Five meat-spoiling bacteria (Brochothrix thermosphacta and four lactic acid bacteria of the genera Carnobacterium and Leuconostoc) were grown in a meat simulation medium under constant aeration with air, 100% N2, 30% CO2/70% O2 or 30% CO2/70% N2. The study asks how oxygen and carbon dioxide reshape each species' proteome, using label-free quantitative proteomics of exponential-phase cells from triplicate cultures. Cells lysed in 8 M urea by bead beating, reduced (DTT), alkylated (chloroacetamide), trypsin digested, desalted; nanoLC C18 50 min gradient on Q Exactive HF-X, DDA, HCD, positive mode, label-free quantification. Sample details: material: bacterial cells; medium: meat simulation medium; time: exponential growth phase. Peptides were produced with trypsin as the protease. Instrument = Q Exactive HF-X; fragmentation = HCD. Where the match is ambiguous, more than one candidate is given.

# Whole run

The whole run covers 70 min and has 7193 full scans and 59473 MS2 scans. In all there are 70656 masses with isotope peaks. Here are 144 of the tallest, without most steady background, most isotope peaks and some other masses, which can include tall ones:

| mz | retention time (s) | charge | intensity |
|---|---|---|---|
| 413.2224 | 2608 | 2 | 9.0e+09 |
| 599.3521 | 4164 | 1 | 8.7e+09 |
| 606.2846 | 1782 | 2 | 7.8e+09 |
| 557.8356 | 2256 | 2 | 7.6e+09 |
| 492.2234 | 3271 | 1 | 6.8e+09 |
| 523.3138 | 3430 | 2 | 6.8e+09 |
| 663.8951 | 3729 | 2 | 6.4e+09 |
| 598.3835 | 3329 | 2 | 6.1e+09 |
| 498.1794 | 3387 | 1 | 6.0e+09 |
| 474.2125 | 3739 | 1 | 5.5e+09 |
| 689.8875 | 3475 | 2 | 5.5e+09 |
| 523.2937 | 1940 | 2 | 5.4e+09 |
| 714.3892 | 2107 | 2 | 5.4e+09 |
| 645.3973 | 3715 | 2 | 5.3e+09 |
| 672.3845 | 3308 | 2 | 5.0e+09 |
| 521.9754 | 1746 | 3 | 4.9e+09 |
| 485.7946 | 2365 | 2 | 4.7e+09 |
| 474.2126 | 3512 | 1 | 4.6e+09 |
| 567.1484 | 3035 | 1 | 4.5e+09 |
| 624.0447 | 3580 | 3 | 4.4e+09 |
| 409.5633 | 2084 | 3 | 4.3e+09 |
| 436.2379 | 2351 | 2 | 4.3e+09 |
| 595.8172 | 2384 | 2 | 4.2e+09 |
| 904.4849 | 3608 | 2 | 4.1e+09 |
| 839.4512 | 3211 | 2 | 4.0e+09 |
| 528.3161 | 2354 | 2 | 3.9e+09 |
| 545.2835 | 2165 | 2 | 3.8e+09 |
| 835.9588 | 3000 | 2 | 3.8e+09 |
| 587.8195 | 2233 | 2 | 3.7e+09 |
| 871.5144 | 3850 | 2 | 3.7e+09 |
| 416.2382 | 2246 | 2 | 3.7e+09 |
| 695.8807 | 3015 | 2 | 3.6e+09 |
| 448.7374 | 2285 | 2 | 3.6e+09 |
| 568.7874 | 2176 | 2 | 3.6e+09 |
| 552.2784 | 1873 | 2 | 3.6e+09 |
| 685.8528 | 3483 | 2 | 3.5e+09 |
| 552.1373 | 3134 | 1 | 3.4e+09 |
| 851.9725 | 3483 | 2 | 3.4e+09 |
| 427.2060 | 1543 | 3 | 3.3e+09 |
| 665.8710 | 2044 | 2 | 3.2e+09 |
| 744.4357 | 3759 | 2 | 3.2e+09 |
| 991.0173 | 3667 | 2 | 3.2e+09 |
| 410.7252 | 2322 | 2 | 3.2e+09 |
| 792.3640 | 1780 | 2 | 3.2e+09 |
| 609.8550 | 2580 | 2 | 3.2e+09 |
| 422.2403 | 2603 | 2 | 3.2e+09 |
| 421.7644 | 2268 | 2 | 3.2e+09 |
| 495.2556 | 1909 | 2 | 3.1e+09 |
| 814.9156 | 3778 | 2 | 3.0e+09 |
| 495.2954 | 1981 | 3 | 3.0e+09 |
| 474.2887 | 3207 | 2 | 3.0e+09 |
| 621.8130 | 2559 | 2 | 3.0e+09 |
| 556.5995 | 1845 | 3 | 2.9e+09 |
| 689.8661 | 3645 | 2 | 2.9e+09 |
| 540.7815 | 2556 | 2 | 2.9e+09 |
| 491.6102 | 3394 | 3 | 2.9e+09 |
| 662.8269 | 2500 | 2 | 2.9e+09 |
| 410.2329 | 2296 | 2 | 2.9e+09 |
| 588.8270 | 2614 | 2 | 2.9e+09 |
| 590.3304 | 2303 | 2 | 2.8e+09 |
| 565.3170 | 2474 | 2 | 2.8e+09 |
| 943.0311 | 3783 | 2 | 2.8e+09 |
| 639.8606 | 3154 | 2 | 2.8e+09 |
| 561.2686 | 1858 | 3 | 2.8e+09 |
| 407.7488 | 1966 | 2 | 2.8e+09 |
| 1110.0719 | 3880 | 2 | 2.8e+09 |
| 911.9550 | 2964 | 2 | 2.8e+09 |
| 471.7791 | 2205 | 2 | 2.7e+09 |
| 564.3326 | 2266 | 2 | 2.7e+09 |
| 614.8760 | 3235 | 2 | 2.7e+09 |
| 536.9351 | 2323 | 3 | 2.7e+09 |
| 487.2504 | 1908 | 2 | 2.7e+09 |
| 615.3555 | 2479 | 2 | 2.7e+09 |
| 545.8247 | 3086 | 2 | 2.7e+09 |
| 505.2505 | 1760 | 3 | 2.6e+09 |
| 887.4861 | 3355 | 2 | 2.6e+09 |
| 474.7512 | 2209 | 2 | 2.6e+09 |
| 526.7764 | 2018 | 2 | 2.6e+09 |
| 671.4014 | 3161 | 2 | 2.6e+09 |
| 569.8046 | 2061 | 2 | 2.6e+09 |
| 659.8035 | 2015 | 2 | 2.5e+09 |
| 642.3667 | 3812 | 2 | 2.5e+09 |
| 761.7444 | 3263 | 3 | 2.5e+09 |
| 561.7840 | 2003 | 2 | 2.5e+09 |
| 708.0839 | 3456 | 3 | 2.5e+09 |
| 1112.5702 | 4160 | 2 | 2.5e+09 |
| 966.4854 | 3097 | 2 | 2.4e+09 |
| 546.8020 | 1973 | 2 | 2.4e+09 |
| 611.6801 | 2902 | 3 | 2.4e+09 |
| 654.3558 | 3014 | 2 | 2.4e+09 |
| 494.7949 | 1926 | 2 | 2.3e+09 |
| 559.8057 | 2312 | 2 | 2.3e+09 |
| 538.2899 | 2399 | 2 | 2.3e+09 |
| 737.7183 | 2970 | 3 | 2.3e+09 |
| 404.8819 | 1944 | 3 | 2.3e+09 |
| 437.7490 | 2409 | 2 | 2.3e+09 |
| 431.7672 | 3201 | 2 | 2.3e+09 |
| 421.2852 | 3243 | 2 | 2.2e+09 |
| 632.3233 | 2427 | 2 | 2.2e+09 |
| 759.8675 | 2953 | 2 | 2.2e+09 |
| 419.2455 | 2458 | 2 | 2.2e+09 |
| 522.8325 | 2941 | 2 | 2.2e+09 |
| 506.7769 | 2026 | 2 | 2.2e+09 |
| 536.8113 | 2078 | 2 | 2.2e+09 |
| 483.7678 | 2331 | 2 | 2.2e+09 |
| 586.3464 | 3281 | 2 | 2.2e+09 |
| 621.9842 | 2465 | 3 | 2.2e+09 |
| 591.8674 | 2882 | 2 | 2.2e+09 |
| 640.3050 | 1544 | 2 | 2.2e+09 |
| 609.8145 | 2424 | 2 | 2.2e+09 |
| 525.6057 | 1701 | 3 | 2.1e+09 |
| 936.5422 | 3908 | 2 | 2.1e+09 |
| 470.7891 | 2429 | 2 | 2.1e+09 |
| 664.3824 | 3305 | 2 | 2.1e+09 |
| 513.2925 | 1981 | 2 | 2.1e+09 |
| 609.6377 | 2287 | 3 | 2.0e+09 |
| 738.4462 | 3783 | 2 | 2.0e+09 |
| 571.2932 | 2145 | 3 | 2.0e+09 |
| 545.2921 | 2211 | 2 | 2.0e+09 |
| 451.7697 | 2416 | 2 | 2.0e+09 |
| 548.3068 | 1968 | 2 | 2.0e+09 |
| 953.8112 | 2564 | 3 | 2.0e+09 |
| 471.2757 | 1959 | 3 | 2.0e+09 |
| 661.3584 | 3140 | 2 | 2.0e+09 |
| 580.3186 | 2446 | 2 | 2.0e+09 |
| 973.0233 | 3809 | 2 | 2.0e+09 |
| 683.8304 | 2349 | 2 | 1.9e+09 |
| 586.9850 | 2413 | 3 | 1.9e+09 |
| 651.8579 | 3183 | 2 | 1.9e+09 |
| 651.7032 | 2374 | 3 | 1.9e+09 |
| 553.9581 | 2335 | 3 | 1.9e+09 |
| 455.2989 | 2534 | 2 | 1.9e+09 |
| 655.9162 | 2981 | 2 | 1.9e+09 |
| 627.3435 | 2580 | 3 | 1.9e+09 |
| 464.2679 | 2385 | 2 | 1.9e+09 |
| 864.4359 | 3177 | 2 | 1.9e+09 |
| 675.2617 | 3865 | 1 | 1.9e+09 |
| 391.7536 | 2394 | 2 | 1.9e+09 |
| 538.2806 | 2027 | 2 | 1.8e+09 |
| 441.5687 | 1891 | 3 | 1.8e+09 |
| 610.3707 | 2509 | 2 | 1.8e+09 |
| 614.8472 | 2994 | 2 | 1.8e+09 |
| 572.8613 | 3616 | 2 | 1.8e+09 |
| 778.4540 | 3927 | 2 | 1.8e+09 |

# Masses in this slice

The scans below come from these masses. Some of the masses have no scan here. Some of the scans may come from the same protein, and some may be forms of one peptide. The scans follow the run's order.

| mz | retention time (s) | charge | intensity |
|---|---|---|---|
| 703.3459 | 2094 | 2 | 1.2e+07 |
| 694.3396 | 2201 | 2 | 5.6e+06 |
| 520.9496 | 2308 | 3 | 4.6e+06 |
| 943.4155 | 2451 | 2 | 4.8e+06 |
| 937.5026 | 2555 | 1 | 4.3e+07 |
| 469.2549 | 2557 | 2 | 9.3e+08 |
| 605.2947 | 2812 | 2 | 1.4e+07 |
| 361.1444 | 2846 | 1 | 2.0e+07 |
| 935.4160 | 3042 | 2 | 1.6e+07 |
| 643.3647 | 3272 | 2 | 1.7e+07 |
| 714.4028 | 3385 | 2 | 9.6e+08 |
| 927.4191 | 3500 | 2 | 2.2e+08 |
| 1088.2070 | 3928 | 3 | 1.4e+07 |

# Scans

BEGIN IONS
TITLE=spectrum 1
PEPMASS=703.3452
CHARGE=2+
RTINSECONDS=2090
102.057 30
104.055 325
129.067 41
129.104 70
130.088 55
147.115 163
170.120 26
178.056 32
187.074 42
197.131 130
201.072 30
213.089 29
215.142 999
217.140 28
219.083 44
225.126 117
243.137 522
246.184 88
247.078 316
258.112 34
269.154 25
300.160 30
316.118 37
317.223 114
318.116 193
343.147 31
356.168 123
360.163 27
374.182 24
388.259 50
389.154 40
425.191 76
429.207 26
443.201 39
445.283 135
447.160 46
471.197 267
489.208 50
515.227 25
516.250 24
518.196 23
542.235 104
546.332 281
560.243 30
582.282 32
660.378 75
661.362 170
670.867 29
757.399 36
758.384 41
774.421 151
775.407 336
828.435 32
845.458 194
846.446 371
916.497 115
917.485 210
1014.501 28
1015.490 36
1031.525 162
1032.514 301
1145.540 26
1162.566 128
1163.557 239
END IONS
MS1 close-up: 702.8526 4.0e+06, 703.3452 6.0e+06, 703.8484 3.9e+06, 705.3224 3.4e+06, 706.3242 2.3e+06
Match: EIMDAAN(+0.98)NTGAAVK (possible, 50%) or EIMDAANN(+0.98)TGAAVK (possible, 45%)
Assigned peaks (top candidate): a1 at 102.06, immonium M at 104.06, int. GA at 129.07, y1-H2O at 129.10, y1-NH3 at 130.09, y1 at 147.12, int. DA at 187.07, a2 at 215.14, int. MD-CO at 219.08, b2-H2O at 225.13, b2 at 243.14, y2 at 246.18, int. MD at 247.08, int. DAA at 258.11, y3 at 317.22, int. MDA at 318.12, b3-H2O at 356.17, int. IMD at 360.16, b3 at 374.18, y4 at 388.26, int. MDAA at 389.15, y5 at 445.28, b4-H2O at 471.20, b4 at 489.21, b5-H2O at 542.24, y6 at 546.33, b5 at 560.24, y12^2+ at 582.28, y7 at 660.38, y8-H2O at 757.40, y8-NH3 at 758.38, y8 at 775.41, y9-H2O at 828.44, y9 at 846.45, y10 at 917.49, y11-H2O at 1014.50, y11-NH3 at 1015.49, y11 at 1032.51, y12-H2O at 1145.54, y12 at 1163.56

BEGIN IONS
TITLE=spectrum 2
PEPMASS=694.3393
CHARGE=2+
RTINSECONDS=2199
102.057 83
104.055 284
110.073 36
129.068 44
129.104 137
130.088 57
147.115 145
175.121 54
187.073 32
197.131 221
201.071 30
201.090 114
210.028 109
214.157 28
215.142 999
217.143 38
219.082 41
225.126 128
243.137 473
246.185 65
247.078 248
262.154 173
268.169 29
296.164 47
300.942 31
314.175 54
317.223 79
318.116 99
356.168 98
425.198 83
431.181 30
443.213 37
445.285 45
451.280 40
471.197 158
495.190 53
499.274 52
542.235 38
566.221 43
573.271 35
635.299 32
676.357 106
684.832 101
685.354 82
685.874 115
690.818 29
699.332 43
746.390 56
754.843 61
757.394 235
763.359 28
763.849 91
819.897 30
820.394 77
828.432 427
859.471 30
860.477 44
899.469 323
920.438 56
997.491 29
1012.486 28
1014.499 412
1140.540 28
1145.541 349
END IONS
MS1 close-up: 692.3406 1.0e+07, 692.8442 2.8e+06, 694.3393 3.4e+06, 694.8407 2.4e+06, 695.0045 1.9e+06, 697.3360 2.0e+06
Match: EIMDAANN(-17.03)TGAAVK (unlikely, 35%) or EIMDAAN(-17.03)NTGAAVK (unlikely, 35%)
Assigned peaks (top candidate): a1 at 102.06, immonium M at 104.06, int. GA at 129.07, y1-H2O at 129.10, y1-NH3 at 130.09, y1 at 147.12, int. DA at 187.07, a2 at 215.14, int. MD-CO at 219.08, b2-H2O at 225.13, b2 at 243.14, y2 at 246.19, int. MD at 247.08, y3 at 317.22, int. MDA at 318.12, b3-H2O at 356.17, y5 at 445.29, b4-H2O at 471.20, b5-H2O at 542.24, y12^2+ at 573.27, y8 at 757.39, y9 at 828.43, y10 at 899.47, y11 at 1014.50, y12 at 1145.54

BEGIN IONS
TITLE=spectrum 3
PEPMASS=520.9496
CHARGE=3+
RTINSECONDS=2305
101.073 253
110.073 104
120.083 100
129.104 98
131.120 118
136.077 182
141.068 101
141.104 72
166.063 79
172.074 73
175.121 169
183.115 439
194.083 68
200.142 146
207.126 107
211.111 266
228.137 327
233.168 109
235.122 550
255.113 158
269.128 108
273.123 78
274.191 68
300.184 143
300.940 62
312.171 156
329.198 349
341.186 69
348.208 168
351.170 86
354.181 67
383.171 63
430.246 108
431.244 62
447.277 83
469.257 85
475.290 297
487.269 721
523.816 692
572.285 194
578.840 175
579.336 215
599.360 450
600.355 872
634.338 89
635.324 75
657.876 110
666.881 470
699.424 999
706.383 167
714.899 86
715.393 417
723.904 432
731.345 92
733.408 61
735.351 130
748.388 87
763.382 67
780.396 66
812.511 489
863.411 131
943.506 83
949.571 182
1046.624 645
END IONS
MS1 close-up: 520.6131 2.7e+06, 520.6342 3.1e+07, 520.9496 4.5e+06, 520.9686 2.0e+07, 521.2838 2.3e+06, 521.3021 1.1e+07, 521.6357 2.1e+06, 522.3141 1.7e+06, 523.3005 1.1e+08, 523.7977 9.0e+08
Match: RVGGSN(+0.98)YQVPVEVR (likely, 80%)
Assigned peaks: immonium Q at 101.07, b2-NH3^2+ at 120.08, immonium Y at 136.08, y1 at 175.12, y2 at 274.19, y5^2+ at 300.18, b6 at 572.29, y5 at 599.36, b12-H2O^2+ at 635.32, b7 at 735.35, b8 at 863.41

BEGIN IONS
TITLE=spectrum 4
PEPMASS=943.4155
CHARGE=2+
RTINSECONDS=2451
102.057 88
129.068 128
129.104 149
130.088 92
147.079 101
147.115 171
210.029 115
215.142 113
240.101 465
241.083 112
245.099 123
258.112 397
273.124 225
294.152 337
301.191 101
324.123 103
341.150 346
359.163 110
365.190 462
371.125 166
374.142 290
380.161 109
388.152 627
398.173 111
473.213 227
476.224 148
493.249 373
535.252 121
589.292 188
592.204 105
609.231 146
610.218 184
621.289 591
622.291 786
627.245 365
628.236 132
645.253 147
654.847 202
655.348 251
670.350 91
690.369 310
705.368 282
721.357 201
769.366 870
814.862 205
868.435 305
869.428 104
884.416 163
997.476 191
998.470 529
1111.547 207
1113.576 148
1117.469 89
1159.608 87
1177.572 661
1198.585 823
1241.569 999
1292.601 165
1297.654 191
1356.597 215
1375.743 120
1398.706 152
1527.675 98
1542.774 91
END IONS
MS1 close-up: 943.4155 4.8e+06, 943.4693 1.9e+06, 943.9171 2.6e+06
Match: EQTGNDPM(+15.99)EVFEQAM(+15.99)K (confident, 99%)
Assigned peaks: a1 at 102.06, y1-H2O at 129.10, y1-NH3 at 130.09, y1 at 147.12, b2-H2O at 240.10, b2-NH3 at 241.08, int. PM(+15.99) at 245.10, b2 at 258.11, int. TGN at 273.12, y2 at 294.15, y3-CH4SO at 301.19, b3-H2O at 341.15, b3 at 359.16, y3 at 365.19, int. PM(+15.99)E at 374.14, int. TGND at 388.15, b4-H2O at 398.17, int. PM(+15.99)EV at 473.21, y4-NH3 at 476.22, y4 at 493.25, y10^2+ at 621.29, y5 at 622.29, b6-H2O at 627.25, b6 at 645.25, y6-CH4SO at 705.37, y6 at 769.37, y14^2+ at 814.86, y7 at 868.44, y8 at 997.48, b10 at 1117.47, y10-CH4SO at 1177.57, y10 at 1241.57, y11-CH4SO at 1292.60, y11 at 1356.60, y13 at 1527.68
Probable second peptide in the scan: ITEGSTVSINYVSGSSER/2 at m/z 943.47, with b2 at 215.14, y5 at 535.25, b6 at 589.29, y7 at 721.36, y8 at 884.42, y9 at 998.47, y10 at 1111.55, y11 at 1198.59, y12 at 1297.65, y13 at 1398.71

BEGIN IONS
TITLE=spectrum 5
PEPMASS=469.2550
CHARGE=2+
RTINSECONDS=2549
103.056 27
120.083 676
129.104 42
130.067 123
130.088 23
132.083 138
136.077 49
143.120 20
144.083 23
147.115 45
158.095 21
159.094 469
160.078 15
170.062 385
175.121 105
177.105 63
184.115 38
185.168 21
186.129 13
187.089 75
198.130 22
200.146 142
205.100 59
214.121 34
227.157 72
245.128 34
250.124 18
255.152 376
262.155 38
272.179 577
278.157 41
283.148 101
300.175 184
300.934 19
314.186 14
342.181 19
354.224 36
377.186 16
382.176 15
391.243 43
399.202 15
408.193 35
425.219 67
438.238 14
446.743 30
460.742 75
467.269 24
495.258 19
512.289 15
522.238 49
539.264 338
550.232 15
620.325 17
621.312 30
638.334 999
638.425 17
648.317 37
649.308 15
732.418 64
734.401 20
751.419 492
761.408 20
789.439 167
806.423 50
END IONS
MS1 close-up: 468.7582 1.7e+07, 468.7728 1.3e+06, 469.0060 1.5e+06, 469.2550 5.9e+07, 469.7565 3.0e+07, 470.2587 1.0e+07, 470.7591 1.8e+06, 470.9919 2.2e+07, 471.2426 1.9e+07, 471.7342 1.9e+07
Match: WLVNYSR (confident, 99%)
Assigned peaks: immonium Y at 136.08, y1-NH3 at 158.10, immonium W at 159.09, y1 at 175.12, int. VN at 214.12, y2-NH3 at 245.13, y2 at 262.16, a2 at 272.18, b2 at 300.18, int. VNY at 377.19, y3-NH3 at 408.19, y3 at 425.22, precursor-NH3^2+ at 460.74, y4-NH3 at 522.24, y4 at 539.26, y5-H2O at 620.33, y5-NH3 at 621.31, y5 at 638.33, y6 at 751.42

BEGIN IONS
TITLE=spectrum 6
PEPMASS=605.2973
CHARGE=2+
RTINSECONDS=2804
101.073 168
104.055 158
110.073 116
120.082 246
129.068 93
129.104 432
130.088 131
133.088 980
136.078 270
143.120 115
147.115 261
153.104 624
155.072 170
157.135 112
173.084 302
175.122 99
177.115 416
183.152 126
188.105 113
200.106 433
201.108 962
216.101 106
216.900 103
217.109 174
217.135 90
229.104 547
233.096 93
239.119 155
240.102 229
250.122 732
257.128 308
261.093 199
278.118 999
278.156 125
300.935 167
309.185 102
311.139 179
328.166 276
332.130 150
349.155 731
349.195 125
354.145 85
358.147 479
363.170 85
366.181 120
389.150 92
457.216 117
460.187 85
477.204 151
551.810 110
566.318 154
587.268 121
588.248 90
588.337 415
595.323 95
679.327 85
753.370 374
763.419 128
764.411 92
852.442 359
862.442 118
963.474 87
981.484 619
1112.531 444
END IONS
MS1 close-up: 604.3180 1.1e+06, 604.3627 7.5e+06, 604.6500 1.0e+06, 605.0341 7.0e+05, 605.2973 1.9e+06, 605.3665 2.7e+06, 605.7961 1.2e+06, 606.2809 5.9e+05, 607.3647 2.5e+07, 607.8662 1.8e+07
Match: PMEVFEQAMK (confident, 99%)
Assigned peaks: immonium Q at 101.07, immonium M at 104.06, immonium F at 120.08, y1-H2O at 129.10, y1-NH3 at 130.09, y1 at 147.12, a2 at 201.11, b2 at 229.10, y2 at 278.16, y3 at 349.20, b3 at 358.15, b4 at 457.22, y6 at 753.37, y7 at 852.44, y8-H2O at 963.47, y8 at 981.48, y9 at 1112.53

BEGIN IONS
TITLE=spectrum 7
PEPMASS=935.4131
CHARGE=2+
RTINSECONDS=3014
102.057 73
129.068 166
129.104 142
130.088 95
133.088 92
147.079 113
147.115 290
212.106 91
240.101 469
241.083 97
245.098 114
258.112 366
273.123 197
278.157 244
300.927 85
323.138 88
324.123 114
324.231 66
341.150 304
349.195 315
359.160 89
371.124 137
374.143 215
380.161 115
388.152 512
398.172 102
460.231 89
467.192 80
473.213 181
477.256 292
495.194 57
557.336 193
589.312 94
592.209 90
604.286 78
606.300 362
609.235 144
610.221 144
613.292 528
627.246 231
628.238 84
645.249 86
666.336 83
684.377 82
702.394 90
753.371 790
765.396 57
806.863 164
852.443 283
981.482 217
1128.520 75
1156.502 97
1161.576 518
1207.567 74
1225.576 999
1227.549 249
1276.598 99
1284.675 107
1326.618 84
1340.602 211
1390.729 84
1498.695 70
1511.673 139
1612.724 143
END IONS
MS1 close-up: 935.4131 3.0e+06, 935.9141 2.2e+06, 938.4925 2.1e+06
Compared with scan 4, the neutral mass is about 16.00 Da lighter. Recurring here: that scan's b2, b3 and y1. Moved by the same mass: that scan's y4 to 477.26, y5 to 606.30, y6 to 753.37, y7 to 852.44, y8 to 981.48.
Match: EQTGNDPM(+15.99)EVFEQAMK (confident, 99%)
Assigned peaks: a1 at 102.06, y1-H2O at 129.10, y1-NH3 at 130.09, y1 at 147.12, b2-H2O at 240.10, b2-NH3 at 241.08, int. PM(+15.99) at 245.10, b2 at 258.11, int. TGN at 273.12, y2 at 278.16, b3-H2O at 341.15, y3 at 349.20, b3 at 359.16, int. PM(+15.99)E at 374.14, int. TGND at 388.15, b4-H2O at 398.17, y4-NH3 at 460.23, int. PM(+15.99)EV at 473.21, y4 at 477.26, y10-H2O^2+ at 604.29, y5 at 606.30, y10^2+ at 613.29, b6-H2O at 627.25, y6 at 753.37, y14^2+ at 806.86, y7 at 852.44, y8 at 981.48, y9 at 1128.52, y10-CH4SO at 1161.58, y10-H2O at 1207.57, y10 at 1225.58, y11-CH4SO at 1276.60, y11 at 1340.60, y13 at 1511.67, y14 at 1612.72

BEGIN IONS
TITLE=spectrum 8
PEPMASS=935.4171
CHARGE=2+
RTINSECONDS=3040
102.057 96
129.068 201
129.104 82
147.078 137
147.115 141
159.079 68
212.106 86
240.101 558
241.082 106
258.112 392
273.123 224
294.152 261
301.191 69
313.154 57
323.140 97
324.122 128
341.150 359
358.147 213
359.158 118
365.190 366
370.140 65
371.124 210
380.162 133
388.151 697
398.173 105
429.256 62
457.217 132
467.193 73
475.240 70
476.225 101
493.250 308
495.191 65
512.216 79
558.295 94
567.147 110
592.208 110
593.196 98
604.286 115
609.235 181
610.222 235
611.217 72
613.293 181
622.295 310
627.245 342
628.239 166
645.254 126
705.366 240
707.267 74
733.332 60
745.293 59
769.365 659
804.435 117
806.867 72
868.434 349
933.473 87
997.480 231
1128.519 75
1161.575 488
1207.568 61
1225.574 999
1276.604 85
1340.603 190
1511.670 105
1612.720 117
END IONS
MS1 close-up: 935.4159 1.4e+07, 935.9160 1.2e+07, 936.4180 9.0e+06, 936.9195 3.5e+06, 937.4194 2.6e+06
Same precursor as scan 7 and at about the same time. A modification may sit on another residue here, which would move the fragments between the two sites. Recurring here: scan 7's y1, y9, y10, y10^2+, y11, y13, y14 and y14^2+.
Match: EQTGNDPMEVFEQAM(+15.99)K (confident, 99%)
Assigned peaks: a1 at 102.06, y1-H2O at 129.10, y1 at 147.12, int. TG at 159.08, b2-H2O at 240.10, b2-NH3 at 241.08, b2 at 258.11, int. TGN at 273.12, y2 at 294.15, y3-CH4SO at 301.19, b3-H2O at 341.15, int. PME at 358.15, b3 at 359.16, y3 at 365.19, int. TGND at 388.15, b4-H2O at 398.17, int. PMEV at 457.22, y4-H2O at 475.24, y4-NH3 at 476.23, y4 at 493.25, b5-H2O at 512.22, y5-CH4SO at 558.30, y5-H2O at 604.29, y10^2+ at 613.29, y5 at 622.30, b6-H2O at 627.25, b6 at 645.25, y6-CH4SO at 705.37, int. PMEVFE at 733.33, y6 at 769.37, y7-CH4SO at 804.44, y14^2+ at 806.87, y7 at 868.43, y8-CH4SO at 933.47, y8 at 997.48, y9 at 1128.52, y10-CH4SO at 1161.58, y10-H2O at 1207.57, y10 at 1225.57, y11-CH4SO at 1276.60, y11 at 1340.60, y13 at 1511.67, y14 at 1612.72

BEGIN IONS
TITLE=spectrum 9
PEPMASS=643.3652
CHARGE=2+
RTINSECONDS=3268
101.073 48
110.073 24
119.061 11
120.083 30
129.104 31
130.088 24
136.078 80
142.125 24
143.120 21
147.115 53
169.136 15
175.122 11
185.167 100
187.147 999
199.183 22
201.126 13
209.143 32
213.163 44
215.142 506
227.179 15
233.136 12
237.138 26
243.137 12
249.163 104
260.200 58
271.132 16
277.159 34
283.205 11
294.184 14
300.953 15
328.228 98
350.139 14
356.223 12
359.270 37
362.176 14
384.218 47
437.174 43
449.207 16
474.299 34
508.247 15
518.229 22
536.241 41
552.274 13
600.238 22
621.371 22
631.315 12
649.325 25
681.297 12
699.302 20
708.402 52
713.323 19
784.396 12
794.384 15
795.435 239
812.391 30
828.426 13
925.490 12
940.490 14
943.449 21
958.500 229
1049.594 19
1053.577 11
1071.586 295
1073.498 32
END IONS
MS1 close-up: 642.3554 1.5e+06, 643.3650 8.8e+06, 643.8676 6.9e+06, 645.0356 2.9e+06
Match: TILYSSFDVIK (confident, 99%)
Assigned peaks: immonium F at 120.08, y1-H2O at 129.10, y1-NH3 at 130.09, immonium Y at 136.08, y1 at 147.12, int. VI-CO at 185.17, a2 at 187.15, int. IL-CO at 199.18, int. VI at 213.16, b2 at 215.14, int. IL at 227.18, int. LY-CO at 249.16, y2 at 260.20, int. LY at 277.16, b3 at 328.23, int. SFD at 350.14, y3 at 359.27, int. FDV at 362.18, int. SSFD at 437.17, int. SFDV at 449.21, y4 at 474.30, y5 at 621.37, y6 at 708.40, y7 at 795.44, y8-H2O at 940.49, y8 at 958.50, y9-H2O at 1053.58, y9 at 1071.59

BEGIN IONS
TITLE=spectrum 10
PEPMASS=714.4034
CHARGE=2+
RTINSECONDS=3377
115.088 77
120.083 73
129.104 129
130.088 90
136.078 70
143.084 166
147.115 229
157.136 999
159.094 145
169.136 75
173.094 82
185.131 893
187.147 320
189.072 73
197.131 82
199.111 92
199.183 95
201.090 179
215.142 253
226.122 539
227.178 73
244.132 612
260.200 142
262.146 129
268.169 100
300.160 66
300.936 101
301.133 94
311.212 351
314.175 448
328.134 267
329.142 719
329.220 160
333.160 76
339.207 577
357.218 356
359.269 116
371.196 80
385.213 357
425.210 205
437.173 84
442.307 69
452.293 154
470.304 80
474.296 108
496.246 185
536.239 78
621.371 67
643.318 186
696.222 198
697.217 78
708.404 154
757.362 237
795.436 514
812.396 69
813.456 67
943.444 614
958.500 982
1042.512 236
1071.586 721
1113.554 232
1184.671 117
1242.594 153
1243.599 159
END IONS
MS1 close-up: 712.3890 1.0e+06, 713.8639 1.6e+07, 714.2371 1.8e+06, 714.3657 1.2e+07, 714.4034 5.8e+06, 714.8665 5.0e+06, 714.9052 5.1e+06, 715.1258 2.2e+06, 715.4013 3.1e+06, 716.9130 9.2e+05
Compared with scan 9, the neutral mass is about 142.08 Da heavier. Recurring here: scan 9's y2, y3, y4, y5, y6, y7, y8 and y9. Moved by the same mass: that scan's b2 to 357.22 (b4 here), b3 to 470.30 (b5 here).
Match: AATILYSSFDVIK (confident, 99%)
Assigned peaks: a2 at 115.09, immonium F at 120.08, y1-H2O at 129.10, y1-NH3 at 130.09, immonium Y at 136.08, b2 at 143.08, y1 at 147.12, b3-H2O at 226.12, b3 at 244.13, y2 at 260.20, a4 at 329.22, b4-H2O at 339.21, b4 at 357.22, y3 at 359.27, int. SSFD at 437.17, a5 at 442.31, b5-H2O at 452.29, b5 at 470.30, y4 at 474.30, y5 at 621.37, y6 at 708.40, y7 at 795.44, y8 at 958.50, y9 at 1071.59, y10 at 1184.67

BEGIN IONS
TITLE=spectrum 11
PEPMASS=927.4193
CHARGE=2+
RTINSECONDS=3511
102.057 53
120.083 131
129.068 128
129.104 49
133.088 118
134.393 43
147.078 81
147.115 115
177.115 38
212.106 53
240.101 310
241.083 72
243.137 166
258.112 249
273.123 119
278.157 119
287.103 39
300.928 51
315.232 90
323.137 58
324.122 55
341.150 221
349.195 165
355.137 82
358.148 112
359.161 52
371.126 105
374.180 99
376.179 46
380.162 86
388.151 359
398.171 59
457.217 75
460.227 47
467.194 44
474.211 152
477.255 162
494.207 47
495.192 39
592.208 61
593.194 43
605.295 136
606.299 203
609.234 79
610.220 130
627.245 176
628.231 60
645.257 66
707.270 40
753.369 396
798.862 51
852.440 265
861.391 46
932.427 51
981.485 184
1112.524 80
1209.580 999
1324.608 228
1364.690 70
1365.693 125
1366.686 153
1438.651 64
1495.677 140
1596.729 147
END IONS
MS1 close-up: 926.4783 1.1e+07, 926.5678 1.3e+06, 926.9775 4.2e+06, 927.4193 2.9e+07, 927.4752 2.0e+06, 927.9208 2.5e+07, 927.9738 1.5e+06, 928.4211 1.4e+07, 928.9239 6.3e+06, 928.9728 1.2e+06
Against scan 7, the neutral mass is about 15.99 Da lighter. The peaks in common include that scan's y1, y2, y3, y4, y5, y6, y7 and y8. Shifted by that mass, divided by the ion's charge: that scan's y9 to 1112.52, y10 to 1209.58, y10^2+ to 605.30, y11 to 1324.61, y13 to 1495.68.
Match: EQTGNDPMEVFEQAMK (confident, 99%)
Assigned peaks: a1 at 102.06, immonium F at 120.08, y1-H2O at 129.10, y1 at 147.12, b2-H2O at 240.10, b2-NH3 at 241.08, b2 at 258.11, int. TGN at 273.12, y2 at 278.16, int. GND at 287.10, b3-H2O at 341.15, y3 at 349.20, int. PME at 358.15, b3 at 359.16, int. TGND at 388.15, b4-H2O at 398.17, int. PMEV at 457.22, y4-NH3 at 460.23, y4 at 477.26, y10^2+ at 605.30, y5 at 606.30, b6-H2O at 627.25, b6-NH3 at 628.23, b6 at 645.26, y6 at 753.37, y14^2+ at 798.86, y7 at 852.44, y8 at 981.49, y9 at 1112.52, y10 at 1209.58, y11 at 1324.61, y12 at 1438.65, y13 at 1495.68, y14 at 1596.73

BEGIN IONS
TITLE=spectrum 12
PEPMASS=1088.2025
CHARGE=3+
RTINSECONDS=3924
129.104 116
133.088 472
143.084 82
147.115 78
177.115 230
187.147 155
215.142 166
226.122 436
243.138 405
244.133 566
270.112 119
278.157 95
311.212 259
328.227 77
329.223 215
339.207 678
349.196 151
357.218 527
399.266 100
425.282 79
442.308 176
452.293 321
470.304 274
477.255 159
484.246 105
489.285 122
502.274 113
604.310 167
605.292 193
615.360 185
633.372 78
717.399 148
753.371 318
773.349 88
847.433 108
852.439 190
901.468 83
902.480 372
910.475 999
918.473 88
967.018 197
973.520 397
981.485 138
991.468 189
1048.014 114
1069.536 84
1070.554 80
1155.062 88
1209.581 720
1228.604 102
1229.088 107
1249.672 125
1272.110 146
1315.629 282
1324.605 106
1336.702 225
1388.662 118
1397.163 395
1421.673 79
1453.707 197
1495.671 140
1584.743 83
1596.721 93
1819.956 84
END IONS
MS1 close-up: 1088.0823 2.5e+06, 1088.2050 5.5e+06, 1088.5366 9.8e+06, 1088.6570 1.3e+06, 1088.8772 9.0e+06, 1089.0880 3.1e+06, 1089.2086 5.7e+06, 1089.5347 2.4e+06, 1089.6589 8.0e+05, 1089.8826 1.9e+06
Against scan 11, this peptide measures about 1408.76 Da heavier. Shared peaks include that scan's y6, y7, y8, y10, y10^2+, y11, y13 and y14.
Match: AATILYSSFDVIKEQTGNDPMEVFEQAMK (probable, 90%)
Assigned peaks: y1-H2O at 129.10, b2 at 143.08, y1 at 147.12, int. TI-CO at 187.15, int. TI at 215.14, b3-H2O at 226.12, b3 at 244.13, y2 at 278.16, int. TIL at 328.23, a4 at 329.22, b4-H2O at 339.21, y3 at 349.20, b4 at 357.22, int. ATIL at 399.27, a5 at 442.31, b5-H2O at 452.29, b5 at 470.30, y4 at 477.26, y10^2+ at 605.29, b6-H2O at 615.36, b6 at 633.37, y6 at 753.37, y7 at 852.44, y8 at 981.49, y17^2+ at 991.47, y18^2+ at 1048.01, b10 at 1069.54, y20^2+ at 1155.06, y10 at 1209.58, y21^2+ at 1228.60, y22^2+ at 1272.11, y23^2+ at 1315.63, y11 at 1324.61, y24^2+ at 1397.16, y25^2+ at 1453.71, y13 at 1495.67, y14 at 1596.72
Probable second peptide in the scan: LEIPGDTLSYIAGQIDSNIR/2 at m/z 1088.08, with b2 at 243.14, y4 at 489.29, y5 at 604.31, y6 at 717.40, y8 at 902.48, y9 at 973.52, y11 at 1249.67, y12 at 1336.70

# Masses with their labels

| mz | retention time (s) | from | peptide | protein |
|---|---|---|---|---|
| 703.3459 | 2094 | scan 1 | EIMDAAN(+0.98)NTGAAVK (site uncertain) | rpsG |
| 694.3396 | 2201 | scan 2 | EIMDAANN(-17.03)TGAAVK (only a guess) | rpsG, if the peptide is right |
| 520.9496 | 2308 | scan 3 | RVGGSN(+0.98)YQVPVEVR (uncertain) | rpsG, if the peptide is right |
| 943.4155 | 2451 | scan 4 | EQTGNDPM(+15.99)EVFEQAM(+15.99)K | rpsG |
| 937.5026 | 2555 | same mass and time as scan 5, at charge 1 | WLVNYSR | rpsG |
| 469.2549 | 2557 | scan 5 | WLVNYSR | rpsG |
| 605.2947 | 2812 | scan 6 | PMEVFEQAMK | rpsG |
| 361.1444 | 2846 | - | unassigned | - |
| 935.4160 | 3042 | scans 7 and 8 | EQTGNDPMEVFEQAM(+15.99)K | rpsG |
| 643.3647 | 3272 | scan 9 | TILYSSFDVIK | rpsG |
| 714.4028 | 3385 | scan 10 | AATILYSSFDVIK | rpsG |
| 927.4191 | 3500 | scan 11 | EQTGNDPMEVFEQAMK | rpsG |
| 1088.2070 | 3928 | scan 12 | AATILYSSFDVIKEQTGNDPMEVFEQAMK | rpsG |

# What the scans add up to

- Scans 1, 4, 5, 6, 7, 8, 9, 10, 11 and 12: 7 peptides of Small ribosomal subunit protein uS7 (rpsG, A0A2R7ZTN1). These scans cover residues 39-67, 103-109 and 123-136 of its 156 residues. Scans 2 and 3 may belong here too.